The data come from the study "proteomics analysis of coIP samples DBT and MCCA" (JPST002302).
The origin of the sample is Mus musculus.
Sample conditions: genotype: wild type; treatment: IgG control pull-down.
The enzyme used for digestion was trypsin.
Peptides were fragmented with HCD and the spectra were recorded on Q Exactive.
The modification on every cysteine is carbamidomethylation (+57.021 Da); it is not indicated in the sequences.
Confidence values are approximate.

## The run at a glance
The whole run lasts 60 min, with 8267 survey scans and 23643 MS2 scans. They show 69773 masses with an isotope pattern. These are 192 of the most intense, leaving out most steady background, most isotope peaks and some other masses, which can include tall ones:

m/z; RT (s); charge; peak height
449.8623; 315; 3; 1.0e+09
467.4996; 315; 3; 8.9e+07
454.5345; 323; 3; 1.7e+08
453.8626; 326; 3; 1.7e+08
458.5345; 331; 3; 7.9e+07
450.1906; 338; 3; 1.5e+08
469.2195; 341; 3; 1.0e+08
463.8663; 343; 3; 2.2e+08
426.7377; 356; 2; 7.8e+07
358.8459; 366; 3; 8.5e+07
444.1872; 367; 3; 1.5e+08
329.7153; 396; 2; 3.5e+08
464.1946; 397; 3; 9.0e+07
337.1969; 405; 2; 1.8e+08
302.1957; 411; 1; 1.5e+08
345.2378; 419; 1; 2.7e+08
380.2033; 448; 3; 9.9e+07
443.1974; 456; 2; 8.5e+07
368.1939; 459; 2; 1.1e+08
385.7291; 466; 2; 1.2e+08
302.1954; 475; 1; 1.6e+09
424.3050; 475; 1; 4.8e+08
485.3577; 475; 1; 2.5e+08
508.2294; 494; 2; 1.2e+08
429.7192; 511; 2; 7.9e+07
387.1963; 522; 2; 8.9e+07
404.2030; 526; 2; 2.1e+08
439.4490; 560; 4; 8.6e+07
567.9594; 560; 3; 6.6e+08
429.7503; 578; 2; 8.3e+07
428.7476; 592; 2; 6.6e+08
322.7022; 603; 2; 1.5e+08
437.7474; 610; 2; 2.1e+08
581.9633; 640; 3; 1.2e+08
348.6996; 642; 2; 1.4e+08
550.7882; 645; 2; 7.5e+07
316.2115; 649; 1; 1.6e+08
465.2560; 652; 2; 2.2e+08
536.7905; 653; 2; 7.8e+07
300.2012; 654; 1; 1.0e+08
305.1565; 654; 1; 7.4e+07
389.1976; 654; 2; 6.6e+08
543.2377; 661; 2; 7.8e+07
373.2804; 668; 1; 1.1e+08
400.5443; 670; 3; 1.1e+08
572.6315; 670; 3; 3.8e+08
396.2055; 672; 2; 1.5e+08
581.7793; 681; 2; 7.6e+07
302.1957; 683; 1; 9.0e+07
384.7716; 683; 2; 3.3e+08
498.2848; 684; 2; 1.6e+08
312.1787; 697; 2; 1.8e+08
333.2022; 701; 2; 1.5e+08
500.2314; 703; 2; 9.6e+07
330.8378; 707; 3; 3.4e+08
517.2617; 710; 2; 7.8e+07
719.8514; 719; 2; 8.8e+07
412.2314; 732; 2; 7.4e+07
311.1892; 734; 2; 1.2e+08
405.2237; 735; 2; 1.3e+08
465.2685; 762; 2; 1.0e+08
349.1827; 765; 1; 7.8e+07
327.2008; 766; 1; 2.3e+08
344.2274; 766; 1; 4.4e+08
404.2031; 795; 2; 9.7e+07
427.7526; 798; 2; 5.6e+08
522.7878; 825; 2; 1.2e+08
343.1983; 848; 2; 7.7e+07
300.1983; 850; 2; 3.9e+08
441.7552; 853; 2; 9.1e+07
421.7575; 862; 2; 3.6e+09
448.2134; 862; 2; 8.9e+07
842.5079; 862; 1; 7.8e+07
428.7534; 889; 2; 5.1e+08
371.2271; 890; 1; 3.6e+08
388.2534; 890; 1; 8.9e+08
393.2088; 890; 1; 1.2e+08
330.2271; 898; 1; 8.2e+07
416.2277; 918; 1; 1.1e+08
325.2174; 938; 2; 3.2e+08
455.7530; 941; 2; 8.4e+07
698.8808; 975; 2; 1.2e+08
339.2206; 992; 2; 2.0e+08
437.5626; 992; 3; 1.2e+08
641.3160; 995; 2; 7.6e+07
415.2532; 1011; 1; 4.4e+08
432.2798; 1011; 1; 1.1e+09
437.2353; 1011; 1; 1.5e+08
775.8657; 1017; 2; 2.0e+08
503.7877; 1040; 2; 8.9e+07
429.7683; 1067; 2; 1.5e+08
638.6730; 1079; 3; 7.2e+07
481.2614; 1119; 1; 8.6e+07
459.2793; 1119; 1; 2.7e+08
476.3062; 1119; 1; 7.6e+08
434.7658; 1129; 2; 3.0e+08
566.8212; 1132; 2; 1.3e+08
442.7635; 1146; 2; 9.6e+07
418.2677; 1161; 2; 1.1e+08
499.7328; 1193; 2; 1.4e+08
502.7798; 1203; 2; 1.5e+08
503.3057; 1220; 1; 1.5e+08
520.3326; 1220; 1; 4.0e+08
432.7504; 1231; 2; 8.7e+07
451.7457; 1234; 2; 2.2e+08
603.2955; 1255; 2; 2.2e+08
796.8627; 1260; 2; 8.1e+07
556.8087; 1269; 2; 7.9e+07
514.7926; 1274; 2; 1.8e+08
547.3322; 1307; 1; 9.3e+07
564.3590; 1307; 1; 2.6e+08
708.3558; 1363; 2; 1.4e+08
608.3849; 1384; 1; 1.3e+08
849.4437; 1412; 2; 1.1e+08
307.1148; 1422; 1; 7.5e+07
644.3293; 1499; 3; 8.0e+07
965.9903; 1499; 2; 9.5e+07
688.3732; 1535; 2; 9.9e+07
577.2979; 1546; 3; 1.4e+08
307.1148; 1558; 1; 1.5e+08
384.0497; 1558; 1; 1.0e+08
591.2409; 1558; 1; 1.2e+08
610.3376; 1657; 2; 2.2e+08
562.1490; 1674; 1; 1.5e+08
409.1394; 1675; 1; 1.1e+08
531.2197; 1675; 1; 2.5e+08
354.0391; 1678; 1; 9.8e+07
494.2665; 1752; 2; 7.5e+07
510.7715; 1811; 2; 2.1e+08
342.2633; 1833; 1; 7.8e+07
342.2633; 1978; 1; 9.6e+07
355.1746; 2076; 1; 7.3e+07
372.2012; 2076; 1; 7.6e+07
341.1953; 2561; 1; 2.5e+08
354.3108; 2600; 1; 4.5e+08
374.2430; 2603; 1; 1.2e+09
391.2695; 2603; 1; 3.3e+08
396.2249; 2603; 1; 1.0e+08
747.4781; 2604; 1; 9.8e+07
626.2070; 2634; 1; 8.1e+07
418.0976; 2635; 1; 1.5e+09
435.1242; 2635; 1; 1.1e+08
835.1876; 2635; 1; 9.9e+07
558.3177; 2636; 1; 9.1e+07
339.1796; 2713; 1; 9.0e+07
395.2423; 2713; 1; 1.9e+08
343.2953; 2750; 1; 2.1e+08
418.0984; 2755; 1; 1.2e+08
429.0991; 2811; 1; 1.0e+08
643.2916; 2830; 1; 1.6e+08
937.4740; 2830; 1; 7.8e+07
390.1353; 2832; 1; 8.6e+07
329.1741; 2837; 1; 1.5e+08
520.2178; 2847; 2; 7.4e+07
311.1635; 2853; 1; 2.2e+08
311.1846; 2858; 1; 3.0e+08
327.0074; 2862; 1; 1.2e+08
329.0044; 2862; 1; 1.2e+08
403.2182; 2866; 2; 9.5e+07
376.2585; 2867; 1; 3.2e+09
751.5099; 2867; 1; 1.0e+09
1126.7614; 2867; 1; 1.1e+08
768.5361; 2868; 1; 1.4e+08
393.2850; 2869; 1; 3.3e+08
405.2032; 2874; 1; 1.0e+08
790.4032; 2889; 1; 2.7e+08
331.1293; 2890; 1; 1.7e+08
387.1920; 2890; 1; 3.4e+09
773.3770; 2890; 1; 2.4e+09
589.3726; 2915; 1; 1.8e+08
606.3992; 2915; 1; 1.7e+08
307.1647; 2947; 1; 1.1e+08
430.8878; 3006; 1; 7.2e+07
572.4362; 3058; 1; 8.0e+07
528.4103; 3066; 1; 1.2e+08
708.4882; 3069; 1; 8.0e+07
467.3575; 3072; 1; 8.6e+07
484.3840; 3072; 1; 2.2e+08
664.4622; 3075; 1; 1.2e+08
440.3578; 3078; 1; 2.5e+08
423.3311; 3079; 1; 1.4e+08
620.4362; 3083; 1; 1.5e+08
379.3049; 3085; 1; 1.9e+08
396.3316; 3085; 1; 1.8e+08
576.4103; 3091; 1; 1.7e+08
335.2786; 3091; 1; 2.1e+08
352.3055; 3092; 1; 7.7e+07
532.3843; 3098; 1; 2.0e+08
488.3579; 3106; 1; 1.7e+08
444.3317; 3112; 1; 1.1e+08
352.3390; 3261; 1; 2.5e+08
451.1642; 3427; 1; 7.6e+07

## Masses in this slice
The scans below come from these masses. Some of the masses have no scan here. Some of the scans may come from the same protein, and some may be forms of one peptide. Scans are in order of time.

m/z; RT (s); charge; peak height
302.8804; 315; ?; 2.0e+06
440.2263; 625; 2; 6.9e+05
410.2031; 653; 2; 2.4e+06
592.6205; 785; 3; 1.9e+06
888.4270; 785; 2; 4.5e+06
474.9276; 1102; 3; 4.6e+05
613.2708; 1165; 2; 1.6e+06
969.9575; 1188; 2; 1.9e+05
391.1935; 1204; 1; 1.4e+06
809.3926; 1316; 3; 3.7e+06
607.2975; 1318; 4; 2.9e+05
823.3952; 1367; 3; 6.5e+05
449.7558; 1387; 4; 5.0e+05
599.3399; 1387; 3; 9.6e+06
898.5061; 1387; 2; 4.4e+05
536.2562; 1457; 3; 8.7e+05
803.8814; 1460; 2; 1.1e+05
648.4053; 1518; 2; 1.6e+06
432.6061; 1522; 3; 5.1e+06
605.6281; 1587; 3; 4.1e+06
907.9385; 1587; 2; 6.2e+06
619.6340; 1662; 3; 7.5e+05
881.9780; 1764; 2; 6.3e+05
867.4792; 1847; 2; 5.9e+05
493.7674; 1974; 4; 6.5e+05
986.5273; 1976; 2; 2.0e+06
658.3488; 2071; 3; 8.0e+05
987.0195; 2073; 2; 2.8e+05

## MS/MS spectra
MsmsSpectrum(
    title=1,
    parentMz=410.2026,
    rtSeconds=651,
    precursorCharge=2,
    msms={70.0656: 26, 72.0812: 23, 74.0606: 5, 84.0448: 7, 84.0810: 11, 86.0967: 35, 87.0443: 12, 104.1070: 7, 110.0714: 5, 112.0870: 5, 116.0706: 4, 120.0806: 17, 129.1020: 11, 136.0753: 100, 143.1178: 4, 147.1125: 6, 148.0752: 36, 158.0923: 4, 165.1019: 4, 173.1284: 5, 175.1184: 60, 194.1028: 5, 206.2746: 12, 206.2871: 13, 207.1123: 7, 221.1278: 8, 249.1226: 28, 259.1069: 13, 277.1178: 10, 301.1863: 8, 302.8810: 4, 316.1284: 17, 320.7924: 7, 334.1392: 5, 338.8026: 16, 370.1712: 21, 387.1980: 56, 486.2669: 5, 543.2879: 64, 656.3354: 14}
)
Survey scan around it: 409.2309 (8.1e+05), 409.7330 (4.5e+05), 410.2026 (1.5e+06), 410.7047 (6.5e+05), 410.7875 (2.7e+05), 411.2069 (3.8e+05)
Interpretation: YP[+15.9949]GVPDR
Probability correct: 0.90
Protein: a variant or close relative of Ig kappa chain V-V region MOPC 21 (P01634)
Annotated peaks: imm P = 70.07; imm V = 72.08; imm R-NH3 = 112.09; imm Y = 136.08; y1-NH3 = 158.09; y1 = 175.12; a2 = 249.12; b2-H2O = 259.11; b2 = 277.12; b3-H2O = 316.13; b3 = 334.14; y3-NH3 = 370.17; y3 = 387.20; y4 = 486.27; y5 = 543.29; y6 = 656.34

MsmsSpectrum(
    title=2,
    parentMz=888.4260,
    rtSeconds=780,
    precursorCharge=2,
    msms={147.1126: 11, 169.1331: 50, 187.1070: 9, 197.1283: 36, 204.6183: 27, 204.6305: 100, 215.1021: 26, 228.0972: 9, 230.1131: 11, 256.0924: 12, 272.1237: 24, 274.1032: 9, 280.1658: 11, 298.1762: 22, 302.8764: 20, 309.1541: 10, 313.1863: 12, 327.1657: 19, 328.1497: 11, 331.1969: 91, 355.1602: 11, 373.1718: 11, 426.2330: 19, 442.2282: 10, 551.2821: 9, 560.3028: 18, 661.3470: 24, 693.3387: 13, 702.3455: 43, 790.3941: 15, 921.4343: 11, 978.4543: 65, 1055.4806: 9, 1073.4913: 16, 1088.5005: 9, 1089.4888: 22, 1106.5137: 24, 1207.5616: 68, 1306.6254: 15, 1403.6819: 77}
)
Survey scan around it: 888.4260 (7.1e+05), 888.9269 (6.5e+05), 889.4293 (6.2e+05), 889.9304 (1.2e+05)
Interpretation: VDGTPVTQGMETTQPSK
Probability correct: 0.99
Protein: Anti-human Langerin 2G3 lambda chain (G0YP42)
Annotated peaks: y1 = 147.11; int. PV-CO = 169.13; a2 = 187.11; int. PV = 197.13; b2 = 215.10; int. TQ = 230.11; int. DGT-H2O = 256.09; b3 = 272.12; int. DGT = 274.10; int. TPV-H2O = 280.17; int. TPV = 298.18; int. TQP-H2O = 309.15; y3-H2O = 313.19; int. TQP = 327.17; y3 = 331.20; b4-H2O = 355.16; b4 = 373.17; int. PVTQ = 426.23; y4-NH3 = 442.23; b6-H2O = 551.28; y5 = 560.30; y6 = 661.35; y13-H2O++ = 693.34; y13++ = 702.35; y7 = 790.39; y8 = 921.43; y9 = 978.45; y10-H2O = 1088.50; y10-NH3 = 1089.49; y10 = 1106.51; y11 = 1207.56; y12 = 1306.63; y13 = 1403.68

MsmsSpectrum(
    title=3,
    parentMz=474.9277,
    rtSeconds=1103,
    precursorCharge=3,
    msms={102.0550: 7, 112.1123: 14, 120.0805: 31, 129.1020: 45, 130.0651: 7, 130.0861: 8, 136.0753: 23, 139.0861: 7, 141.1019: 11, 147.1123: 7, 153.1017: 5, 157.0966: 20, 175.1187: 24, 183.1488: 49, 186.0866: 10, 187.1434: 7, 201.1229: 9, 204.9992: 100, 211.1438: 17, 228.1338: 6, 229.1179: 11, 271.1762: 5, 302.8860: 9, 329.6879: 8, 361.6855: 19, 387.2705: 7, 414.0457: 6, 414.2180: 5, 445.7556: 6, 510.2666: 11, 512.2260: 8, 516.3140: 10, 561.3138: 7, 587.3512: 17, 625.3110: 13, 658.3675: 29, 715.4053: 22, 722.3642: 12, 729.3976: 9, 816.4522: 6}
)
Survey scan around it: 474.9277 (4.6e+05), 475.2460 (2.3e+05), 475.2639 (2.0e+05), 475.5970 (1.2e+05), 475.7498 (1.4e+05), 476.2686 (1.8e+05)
Interpretation: [+26.0157]-ALGQNPTQAEVLR
Probability correct: 0.80
Protein: Myosin light chain 3 (Myl3, P09542), if the peptide is right
Annotated peaks: imm E = 102.06; y1 = 175.12; a2 = 183.15; b2 = 211.14; y2-NH3 = 271.18; y3 = 387.27; b5 = 510.27; y4 = 516.31; y5 = 587.35; y6 = 715.41; y7 = 816.45

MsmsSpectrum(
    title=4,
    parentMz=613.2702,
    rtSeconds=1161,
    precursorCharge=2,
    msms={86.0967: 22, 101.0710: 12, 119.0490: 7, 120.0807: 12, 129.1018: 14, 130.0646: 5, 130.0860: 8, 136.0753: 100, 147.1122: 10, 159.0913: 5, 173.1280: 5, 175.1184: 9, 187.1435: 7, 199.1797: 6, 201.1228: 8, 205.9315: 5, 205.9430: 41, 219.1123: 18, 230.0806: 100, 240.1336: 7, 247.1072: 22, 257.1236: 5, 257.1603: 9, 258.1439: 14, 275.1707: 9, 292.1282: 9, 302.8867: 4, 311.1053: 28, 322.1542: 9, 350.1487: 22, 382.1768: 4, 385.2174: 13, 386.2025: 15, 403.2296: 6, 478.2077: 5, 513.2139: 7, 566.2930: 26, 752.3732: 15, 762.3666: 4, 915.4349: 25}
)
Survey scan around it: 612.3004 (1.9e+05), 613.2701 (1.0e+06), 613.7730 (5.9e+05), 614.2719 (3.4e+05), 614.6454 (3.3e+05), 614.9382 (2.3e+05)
Interpretation: YM[+15.9949]YWYQQK
Probability correct: 0.99
Protein: Ig-like domain-containing protein (I6L9E2)
Annotated peaks: imm Q = 101.07; y1-H2O = 129.10; y1-NH3 = 130.09; imm Y = 136.08; y1 = 147.11; imm W = 159.09; b2-CH4SO = 247.11; y2-H2O = 257.16; y2-NH3 = 258.14; y2 = 275.17; b2 = 311.11; y3-H2O = 385.22; y3-NH3 = 386.20; y3 = 403.23; int. WYQ = 478.21; int. YWY = 513.21; y4 = 566.29; y5 = 752.37; y6 = 915.43

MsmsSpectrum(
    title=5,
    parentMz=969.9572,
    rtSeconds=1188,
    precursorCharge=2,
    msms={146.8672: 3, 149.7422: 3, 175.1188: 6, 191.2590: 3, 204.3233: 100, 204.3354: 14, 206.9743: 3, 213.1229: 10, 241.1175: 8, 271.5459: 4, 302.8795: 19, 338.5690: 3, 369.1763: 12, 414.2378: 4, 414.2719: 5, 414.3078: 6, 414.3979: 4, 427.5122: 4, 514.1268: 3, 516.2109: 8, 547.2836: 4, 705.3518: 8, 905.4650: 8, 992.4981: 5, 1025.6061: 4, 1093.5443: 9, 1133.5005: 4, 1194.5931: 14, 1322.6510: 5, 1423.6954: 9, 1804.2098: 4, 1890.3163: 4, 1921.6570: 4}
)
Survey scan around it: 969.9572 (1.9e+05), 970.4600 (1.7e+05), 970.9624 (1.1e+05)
Interpretation: [+42.0106]-DIQMTQSTSSLSASLGDR
Probability correct: 0.90
Protein: Ig kappa chain V-V region HP 123E6 (P01646)
Annotated peaks: y1 = 175.12; y5 = 547.28; y7 = 705.35; y9 = 905.47; y10 = 992.50; y11 = 1093.54

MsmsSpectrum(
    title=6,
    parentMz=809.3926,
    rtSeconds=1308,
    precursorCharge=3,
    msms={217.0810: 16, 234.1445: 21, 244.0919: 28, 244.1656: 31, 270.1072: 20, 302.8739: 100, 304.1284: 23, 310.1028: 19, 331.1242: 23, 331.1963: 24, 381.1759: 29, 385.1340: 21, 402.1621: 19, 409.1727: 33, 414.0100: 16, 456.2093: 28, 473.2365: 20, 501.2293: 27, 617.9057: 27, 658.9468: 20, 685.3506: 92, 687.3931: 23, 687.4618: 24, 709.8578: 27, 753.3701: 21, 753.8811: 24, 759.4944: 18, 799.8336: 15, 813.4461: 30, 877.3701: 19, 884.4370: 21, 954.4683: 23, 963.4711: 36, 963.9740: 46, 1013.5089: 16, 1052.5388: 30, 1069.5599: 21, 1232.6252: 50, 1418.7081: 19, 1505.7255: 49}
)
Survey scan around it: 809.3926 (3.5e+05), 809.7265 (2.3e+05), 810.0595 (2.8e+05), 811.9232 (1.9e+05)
Interpretation: ASENVGTYVSWYQQKPEQSPK
Probability correct: 0.99
Protein: a variant or close relative of Ig kappa chain V-V region MOPC 21 (P01634)
Annotated peaks: int. SE = 217.08; int. EN = 244.09; y2 = 244.17; b3-H2O = 270.11; int. SEN = 331.12; y3 = 331.20; b4-NH3 = 385.13; b4 = 402.16; a5 = 473.24; b5 = 501.23; y6 = 685.35; y11++ = 709.86; y12++ = 753.37; y7 = 813.45; y14++ = 884.44; y16-H2O++ = 954.47; y16++ = 963.47; y16++ M+1 = 963.97; y9-NH3 = 1052.54; y9 = 1069.56; y10 = 1232.63; y11 = 1418.71; y12 = 1505.73

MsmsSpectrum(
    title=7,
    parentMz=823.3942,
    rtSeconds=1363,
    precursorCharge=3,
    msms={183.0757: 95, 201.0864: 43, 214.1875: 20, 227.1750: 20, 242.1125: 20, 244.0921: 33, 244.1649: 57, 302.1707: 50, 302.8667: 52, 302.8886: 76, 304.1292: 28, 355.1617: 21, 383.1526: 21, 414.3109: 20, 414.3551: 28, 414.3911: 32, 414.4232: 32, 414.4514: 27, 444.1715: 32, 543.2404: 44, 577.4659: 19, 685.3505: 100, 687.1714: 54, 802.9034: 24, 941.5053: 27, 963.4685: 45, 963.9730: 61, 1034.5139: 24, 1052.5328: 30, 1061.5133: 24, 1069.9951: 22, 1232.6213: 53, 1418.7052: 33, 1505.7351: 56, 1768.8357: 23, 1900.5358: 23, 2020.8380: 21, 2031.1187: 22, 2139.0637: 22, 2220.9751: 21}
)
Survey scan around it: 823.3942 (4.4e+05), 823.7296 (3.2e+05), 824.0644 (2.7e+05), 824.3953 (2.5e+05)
Against scan 6, the neutral mass is about 42.00 Da heavier. Recurring here: that scan's y2, y6, y10, y11, y12 and y16++. Moved by the same mass: scan 6's b4 to 444.17, b5 to 543.24.
Interpretation: [+42.0106]-ASENVGTYVSWYQQKPEQSPK
Probability correct: 0.90
Protein: a variant or close relative of Ig kappa chain V-V region MOPC 21 (P01634)
Annotated peaks: b2-H2O = 183.08; b2 = 201.09; int. EN = 244.09; y2 = 244.16; int. PEQ = 355.16; b4 = 444.17; b5 = 543.24; y6 = 685.35; y13++ = 802.90; y8 = 941.51; y16++ = 963.47; y16++ M+1 = 963.97; y9-NH3 = 1052.53; y18-NH3++ = 1061.51; y10 = 1232.62; y11 = 1418.71; y12 = 1505.74; y18 = 2139.06

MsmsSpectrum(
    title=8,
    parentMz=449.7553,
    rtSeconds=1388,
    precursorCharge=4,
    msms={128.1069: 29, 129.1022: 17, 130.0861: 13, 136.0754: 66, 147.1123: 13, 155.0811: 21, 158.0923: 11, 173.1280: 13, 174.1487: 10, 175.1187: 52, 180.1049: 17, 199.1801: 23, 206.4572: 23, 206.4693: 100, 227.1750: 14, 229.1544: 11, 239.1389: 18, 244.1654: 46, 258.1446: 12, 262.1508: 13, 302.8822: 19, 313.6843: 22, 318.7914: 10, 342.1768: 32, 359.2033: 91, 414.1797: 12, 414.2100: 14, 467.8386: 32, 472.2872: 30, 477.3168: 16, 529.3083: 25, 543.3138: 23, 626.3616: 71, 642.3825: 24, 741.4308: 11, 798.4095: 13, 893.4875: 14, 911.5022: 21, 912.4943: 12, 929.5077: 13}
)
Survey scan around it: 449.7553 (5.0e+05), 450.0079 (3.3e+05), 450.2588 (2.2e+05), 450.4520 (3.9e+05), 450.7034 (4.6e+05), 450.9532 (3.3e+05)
Interpretation: LLIHYTSTLQPGIPSR
Probability correct: 0.99
Protein: Immunoglobulin kappa chain variable 19-93 (Igkv19-93, A0A0G2JFZ3)
Annotated peaks: imm Y = 136.08; int. PG = 155.08; y1-NH3 = 158.09; y1 = 175.12; y3++ = 180.10; a2 = 199.18; b2 = 227.18; y2 = 262.15; y6++ = 313.68; y3-NH3 = 342.18; y3 = 359.20; int. IHY = 414.21; y4 = 472.29; b4 = 477.32; y5 = 529.31; y6 = 626.36; b6 = 741.43; b8-H2O = 911.50; b8 = 929.51

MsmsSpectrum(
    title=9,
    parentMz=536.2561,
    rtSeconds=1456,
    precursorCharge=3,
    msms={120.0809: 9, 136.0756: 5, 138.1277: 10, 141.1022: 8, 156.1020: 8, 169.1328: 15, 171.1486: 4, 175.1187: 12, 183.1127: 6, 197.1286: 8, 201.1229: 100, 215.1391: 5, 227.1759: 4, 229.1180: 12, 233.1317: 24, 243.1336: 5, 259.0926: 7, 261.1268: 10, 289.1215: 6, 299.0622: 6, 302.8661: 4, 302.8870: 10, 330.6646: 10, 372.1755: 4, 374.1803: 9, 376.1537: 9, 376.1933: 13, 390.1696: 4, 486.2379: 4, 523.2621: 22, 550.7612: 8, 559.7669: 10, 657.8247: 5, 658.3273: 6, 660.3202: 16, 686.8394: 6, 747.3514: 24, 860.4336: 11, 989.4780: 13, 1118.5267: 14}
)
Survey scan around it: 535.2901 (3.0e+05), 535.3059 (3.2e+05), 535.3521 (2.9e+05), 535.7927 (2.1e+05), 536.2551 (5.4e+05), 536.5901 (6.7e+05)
Interpretation: DIM[+15.9949]IEELSHFSNR
Probability correct: 0.99
Protein: Myozenin-2 (Myoz2, Q9JJW5)
Annotated peaks: imm F = 120.08; y1 = 175.12; a2 = 201.12; int. IE-CO = 215.14; b2 = 229.12; int. IM[+15.9949]-CO = 233.13; int. IE = 243.13; int. EE = 259.09; int. IM[+15.9949] = 261.13; y5++ = 330.66; int. IEE = 372.18; y6++ = 374.18; b3 = 376.15; y3 = 376.19; int. M[+15.9949]IE = 390.17; y8-H2O++ = 486.24; y4 = 523.26; y9-H2O++ = 550.76; y9++ = 559.77; y5 = 660.32; y6 = 747.35; y7 = 860.43; y8 = 989.48; y9 = 1118.53

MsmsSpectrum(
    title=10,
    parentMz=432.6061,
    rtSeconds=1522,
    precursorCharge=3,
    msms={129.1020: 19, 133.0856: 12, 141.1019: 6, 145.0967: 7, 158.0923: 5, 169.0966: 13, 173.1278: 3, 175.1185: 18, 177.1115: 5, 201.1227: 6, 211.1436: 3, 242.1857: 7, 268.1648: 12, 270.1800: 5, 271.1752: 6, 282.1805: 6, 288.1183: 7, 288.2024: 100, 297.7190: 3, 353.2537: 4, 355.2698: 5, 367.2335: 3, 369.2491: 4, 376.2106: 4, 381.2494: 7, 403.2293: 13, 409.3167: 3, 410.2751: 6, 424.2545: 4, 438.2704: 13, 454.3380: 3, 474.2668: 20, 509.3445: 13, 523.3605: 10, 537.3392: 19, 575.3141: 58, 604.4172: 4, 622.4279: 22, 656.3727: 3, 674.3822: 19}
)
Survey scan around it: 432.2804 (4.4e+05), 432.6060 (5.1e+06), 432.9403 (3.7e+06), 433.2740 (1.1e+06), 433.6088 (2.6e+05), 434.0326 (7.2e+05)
Interpretation: LKLPAVVTADLR
Probability correct: 0.99
Protein: Electron transfer flavoprotein subunit beta (Etfb, Q9DCW4)
Annotated peaks: int. PA-CO = 141.10; y1-NH3 = 158.09; int. PA = 169.10; int. VT-CO = 173.13; y1 = 175.12; int. VT = 201.12; int. LP = 211.14; b2 = 242.19; int. PAV = 268.16; int. AVV = 270.18; y2-NH3 = 271.18; int. LPA = 282.18; int. TAD = 288.12; y2 = 288.20; b3 = 355.27; int. PAVV = 367.23; int. LPAV = 381.25; y3 = 403.23; int. KLPA = 410.28; y4 = 474.27; b5 = 523.36; y5 = 575.31; b6-H2O = 604.42; b6 = 622.43; y6-H2O = 656.37; y6 = 674.38

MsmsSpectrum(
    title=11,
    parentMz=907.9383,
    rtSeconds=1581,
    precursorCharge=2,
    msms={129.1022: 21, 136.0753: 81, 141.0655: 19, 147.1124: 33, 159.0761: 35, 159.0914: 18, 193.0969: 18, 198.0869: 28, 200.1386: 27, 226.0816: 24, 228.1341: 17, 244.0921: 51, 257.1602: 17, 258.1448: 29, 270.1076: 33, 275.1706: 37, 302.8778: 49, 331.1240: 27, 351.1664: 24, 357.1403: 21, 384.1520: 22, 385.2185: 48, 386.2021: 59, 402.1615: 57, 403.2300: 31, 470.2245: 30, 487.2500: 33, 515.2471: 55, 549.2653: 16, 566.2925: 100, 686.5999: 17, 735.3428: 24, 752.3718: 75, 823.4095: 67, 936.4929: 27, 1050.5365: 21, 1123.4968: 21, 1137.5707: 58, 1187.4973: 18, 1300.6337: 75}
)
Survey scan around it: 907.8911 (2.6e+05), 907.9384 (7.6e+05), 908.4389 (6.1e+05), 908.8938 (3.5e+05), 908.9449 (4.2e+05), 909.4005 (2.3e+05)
Interpretation: ASENIYSNLAWYQQK
Probability correct: 0.99
Protein: Igk protein (Igk, I6L958)
Annotated peaks: y1-H2O = 129.10; imm Y = 136.08; b2-H2O = 141.07; y1 = 147.11; b2 = 159.08; imm W = 159.09; int. NI-CO = 200.14; int. EN-H2O = 226.08; int. NI = 228.13; int. EN = 244.09; y2-H2O = 257.16; y2-NH3 = 258.14; b3-H2O = 270.11; y2 = 275.17; int. SEN = 331.12; b4-H2O = 384.15; y3-H2O = 385.22; y3-NH3 = 386.20; b4 = 402.16; y3 = 403.23; a5 = 487.25; b5 = 515.25; y4-NH3 = 549.27; y4 = 566.29; y5-NH3 = 735.34; y5 = 752.37; y6 = 823.41; y7 = 936.49; y8 = 1050.54; y9 = 1137.57; y10 = 1300.63

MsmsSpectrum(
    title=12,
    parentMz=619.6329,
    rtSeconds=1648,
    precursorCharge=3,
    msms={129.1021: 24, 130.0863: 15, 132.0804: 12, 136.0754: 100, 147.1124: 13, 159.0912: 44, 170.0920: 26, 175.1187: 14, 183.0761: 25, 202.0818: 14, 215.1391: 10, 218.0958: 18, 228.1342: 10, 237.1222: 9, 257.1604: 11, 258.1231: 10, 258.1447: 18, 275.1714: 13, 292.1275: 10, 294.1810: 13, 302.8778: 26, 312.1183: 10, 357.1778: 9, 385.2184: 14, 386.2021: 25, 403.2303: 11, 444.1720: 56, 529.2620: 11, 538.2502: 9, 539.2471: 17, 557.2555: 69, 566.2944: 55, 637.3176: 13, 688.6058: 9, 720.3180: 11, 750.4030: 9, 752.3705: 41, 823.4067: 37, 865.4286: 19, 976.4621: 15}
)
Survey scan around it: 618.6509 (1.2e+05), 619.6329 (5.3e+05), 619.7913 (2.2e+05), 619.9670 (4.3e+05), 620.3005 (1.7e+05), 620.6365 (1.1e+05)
Relative to scan 11, this peptide measures about 42.01 Da heavier. The peaks in common include that scan's y1, y2, y3, y4, y5 and y6. Moved by the same mass: scan 11's b4 to 444.17, b5 to 557.26.
Interpretation: [+42.0106]-ASENIYSNLAWYQQK
Probability correct: 0.90
Protein: Igk protein (Igk, I6L958)
Annotated peaks: y1-H2O = 129.10; y1-NH3 = 130.09; imm Y = 136.08; y1 = 147.11; imm W = 159.09; b2-H2O = 183.08; int. SN = 202.08; int. NI = 228.13; y2-H2O = 257.16; int. AW = 258.12; y2-NH3 = 258.14; y2 = 275.17; int. YQ = 292.13; b3-H2O = 312.12; int. ENI = 357.18; y3-H2O = 385.22; y3-NH3 = 386.20; y3 = 403.23; b4 = 444.17; a5 = 529.26; b5-H2O = 539.25; b5 = 557.26; y4 = 566.29; b6 = 720.32; y5 = 752.37; y6 = 823.41

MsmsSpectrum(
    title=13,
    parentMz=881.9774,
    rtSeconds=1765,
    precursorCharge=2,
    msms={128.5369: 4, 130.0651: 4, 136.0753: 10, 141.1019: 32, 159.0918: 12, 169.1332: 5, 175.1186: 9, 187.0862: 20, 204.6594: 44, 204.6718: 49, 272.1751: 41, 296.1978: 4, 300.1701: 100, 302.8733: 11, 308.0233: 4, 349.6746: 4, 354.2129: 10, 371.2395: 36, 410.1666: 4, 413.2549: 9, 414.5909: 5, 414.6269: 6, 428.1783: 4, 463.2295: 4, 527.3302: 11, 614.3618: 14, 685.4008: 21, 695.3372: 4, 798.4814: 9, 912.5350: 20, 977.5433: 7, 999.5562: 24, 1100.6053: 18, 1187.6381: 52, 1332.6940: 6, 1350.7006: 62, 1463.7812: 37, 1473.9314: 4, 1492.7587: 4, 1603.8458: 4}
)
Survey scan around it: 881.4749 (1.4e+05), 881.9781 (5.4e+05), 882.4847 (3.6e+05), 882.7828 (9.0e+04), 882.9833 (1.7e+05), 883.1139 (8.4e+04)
Interpretation: LWIYSTSNLASGVPVR
Probability correct: 0.99
Protein: Imunoglobulin gamma-3 kappa chain (Q811C3)
Annotated peaks: imm Y = 136.08; imm W = 159.09; y1 = 175.12; a2 = 272.18; int. VPV = 296.20; b2 = 300.17; y3-NH3 = 354.21; y3 = 371.24; b3 = 413.25; y5 = 527.33; y6 = 614.36; y7 = 685.40; y8 = 798.48; y10 = 999.56; y11 = 1100.61; y12 = 1187.64; y13-H2O = 1332.69; y13 = 1350.70; y14 = 1463.78

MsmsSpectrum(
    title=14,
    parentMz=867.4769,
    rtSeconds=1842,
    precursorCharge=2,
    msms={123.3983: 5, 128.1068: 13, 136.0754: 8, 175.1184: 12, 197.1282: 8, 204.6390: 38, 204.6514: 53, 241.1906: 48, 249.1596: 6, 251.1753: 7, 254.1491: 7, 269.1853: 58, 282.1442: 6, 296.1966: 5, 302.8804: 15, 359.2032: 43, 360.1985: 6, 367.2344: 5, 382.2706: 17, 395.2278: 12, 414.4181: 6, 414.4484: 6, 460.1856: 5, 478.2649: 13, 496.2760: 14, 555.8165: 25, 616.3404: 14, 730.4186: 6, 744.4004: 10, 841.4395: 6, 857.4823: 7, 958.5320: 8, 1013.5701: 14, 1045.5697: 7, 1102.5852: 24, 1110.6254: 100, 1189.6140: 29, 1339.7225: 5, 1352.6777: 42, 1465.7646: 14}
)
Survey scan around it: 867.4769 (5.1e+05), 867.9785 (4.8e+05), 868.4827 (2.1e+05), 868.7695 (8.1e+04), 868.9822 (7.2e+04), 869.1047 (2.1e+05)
Interpretation: [+42.0106]-LLIYSGSTLQSGIPSR
Probability correct: 0.80
Protein: Immunoglobulin kappa variable 16-104 (Igkv16-104, A0A0B4J1I1), if the peptide is right
Annotated peaks: a1 = 128.11; imm Y = 136.08; y1 = 175.12; a2 = 241.19; b2-H2O = 251.18; b2 = 269.19; y3 = 359.20; b3 = 382.27; y6 = 616.34; y7 = 744.40; y8 = 857.48; y9 = 958.53; y10 = 1045.57; y11 = 1102.59; y12 = 1189.61; y13 = 1352.68; y14 = 1465.76

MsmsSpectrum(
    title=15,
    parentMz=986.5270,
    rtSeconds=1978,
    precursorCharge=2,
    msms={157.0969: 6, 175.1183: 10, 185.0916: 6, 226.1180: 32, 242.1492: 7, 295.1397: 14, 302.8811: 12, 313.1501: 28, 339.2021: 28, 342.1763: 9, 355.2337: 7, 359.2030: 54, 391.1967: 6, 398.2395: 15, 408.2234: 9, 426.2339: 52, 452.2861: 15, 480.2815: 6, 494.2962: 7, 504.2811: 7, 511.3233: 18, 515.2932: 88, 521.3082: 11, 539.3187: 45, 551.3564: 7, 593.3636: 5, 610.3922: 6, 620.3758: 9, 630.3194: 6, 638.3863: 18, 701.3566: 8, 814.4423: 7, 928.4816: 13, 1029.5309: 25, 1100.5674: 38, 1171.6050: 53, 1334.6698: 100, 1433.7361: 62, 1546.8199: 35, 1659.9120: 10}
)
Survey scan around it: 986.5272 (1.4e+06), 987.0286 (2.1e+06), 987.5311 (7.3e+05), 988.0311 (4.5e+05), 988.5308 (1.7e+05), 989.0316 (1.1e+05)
Interpretation: SPQLLVYAATNLADGVPSR
Probability correct: 0.99
Protein: Igk protein (Igk, I6L958)
Annotated peaks: a2 = 157.10; y1 = 175.12; b2 = 185.09; int. PQ = 226.12; int. QL = 242.15; b3-H2O = 295.14; b3 = 313.15; int. PQL = 339.20; y3-NH3 = 342.18; int. QLL = 355.23; y3 = 359.20; a4 = 398.24; b4-H2O = 408.22; b4 = 426.23; int. PQLL = 452.29; a5 = 511.32; y5 = 515.29; b5-H2O = 521.31; b5 = 539.32; int. PQLLV = 551.36; a6 = 610.39; b6-H2O = 620.38; y6 = 630.32; b6 = 638.39; y7 = 701.36; y8 = 814.44; y9 = 928.48; y10 = 1029.53; y11 = 1100.57; y12 = 1171.61; y13 = 1334.67; y14 = 1433.74; y15 = 1546.82; y16 = 1659.91

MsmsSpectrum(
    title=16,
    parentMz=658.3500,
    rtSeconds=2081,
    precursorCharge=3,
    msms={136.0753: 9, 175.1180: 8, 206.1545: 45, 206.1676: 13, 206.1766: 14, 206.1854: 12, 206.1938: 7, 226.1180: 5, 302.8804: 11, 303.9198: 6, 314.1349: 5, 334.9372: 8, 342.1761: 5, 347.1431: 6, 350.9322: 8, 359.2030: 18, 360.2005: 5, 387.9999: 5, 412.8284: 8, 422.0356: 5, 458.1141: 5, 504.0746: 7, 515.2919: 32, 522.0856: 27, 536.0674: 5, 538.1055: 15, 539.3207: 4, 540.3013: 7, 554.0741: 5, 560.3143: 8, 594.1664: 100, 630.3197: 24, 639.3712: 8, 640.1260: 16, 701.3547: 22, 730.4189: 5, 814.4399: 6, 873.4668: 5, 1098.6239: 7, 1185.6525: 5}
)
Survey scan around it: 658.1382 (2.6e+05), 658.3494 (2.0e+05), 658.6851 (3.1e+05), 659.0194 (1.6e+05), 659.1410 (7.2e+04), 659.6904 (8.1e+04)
Compared with scan 15, the neutral mass is about 0.99 Da heavier. Recurring here: that scan's y1, y3, y5, y6, y7 and y8. Moved by the same mass: that scan's b3 to 314.13, b5 to 540.30, b6 to 639.37.
Interpretation: SPQ[+0.9840]LLVYAATNLADGVPSR
Probability correct: 0.95
Protein: Igk protein (Igk, I6L958)
Annotated peaks: imm Y = 136.08; y1 = 175.12; b3 = 314.13; y3-NH3 = 342.18; y3 = 359.20; y5 = 515.29; b5 = 540.30; y6 = 630.32; b6 = 639.37; y7 = 701.35; y8 = 814.44; b8 = 873.47

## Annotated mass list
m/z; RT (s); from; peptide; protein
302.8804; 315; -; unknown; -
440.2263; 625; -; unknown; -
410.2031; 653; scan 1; YP[+15.9949]GVPDR; a variant or close relative of Ig kappa chain V-V region MOPC 21 (P01634)
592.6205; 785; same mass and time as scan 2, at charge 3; VDGTPVTQGMETTQPSK; Anti-human Langerin 2G3 lambda chain (G0YP42)
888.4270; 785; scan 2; VDGTPVTQGMETTQPSK; Anti-human Langerin 2G3 lambda chain (G0YP42)
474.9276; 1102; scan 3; [+26.0157]-ALGQNPTQAEVLR (uncertain); Myl3, if the peptide is right
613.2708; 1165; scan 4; YM[+15.9949]YWYQQK; Ig-like domain-containing protein (I6L9E2)
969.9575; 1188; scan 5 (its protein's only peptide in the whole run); [+42.0106]-DIQMTQSTSSLSASLGDR; Ig kappa chain V-V region HP 123E6 (P01646) (rests on one peptide)
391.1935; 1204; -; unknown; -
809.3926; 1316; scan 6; ASENVGTYVSWYQQKPEQSPK; a variant or close relative of Ig kappa chain V-V region MOPC 21 (P01634)
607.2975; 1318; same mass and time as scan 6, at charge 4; ASENVGTYVSWYQQKPEQSPK; a variant or close relative of Ig kappa chain V-V region MOPC 21 (P01634)
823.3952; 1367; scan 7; [+42.0106]-ASENVGTYVSWYQQKPEQSPK; a variant or close relative of Ig kappa chain V-V region MOPC 21 (P01634)
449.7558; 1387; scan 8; LLIHYTSTLQPGIPSR; Igkv19-93
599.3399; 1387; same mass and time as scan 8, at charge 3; LLIHYTSTLQPGIPSR; Igkv19-93
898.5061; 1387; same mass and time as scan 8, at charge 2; LLIHYTSTLQPGIPSR; Igkv19-93
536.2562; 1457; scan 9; DIM[+15.9949]IEELSHFSNR; Myoz2
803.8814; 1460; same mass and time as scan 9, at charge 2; DIM[+15.9949]IEELSHFSNR; Myoz2
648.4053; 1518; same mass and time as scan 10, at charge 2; LKLPAVVTADLR; Etfb
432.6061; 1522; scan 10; LKLPAVVTADLR; Etfb
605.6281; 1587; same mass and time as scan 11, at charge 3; ASENIYSNLAWYQQK; Igk
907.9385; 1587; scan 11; ASENIYSNLAWYQQK; Igk
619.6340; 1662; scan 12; [+42.0106]-ASENIYSNLAWYQQK; Igk
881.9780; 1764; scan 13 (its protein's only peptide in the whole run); LWIYSTSNLASGVPVR; Imunoglobulin gamma-3 kappa chain (Q811C3) (rests on one peptide)
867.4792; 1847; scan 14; [+42.0106]-LLIYSGSTLQSGIPSR (uncertain); Igkv16-104, if the peptide is right
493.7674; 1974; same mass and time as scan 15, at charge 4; SPQLLVYAATNLADGVPSR; Igk
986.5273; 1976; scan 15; SPQLLVYAATNLADGVPSR; Igk
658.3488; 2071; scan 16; SPQ[+0.9840]LLVYAATNLADGVPSR; Igk
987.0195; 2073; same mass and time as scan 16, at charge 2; SPQ[+0.9840]LLVYAATNLADGVPSR; Igk

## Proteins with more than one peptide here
- Scans 1, 6 and 7: 2 peptides of Ig kappa chain V-V region MOPC 21 (P01634) or of its close relatives.
- Scans 11, 12, 15 and 16: 2 peptides of Igk protein (Igk, I6L958). These scans cover residues 45-59 and 63-81 of its 234 residues.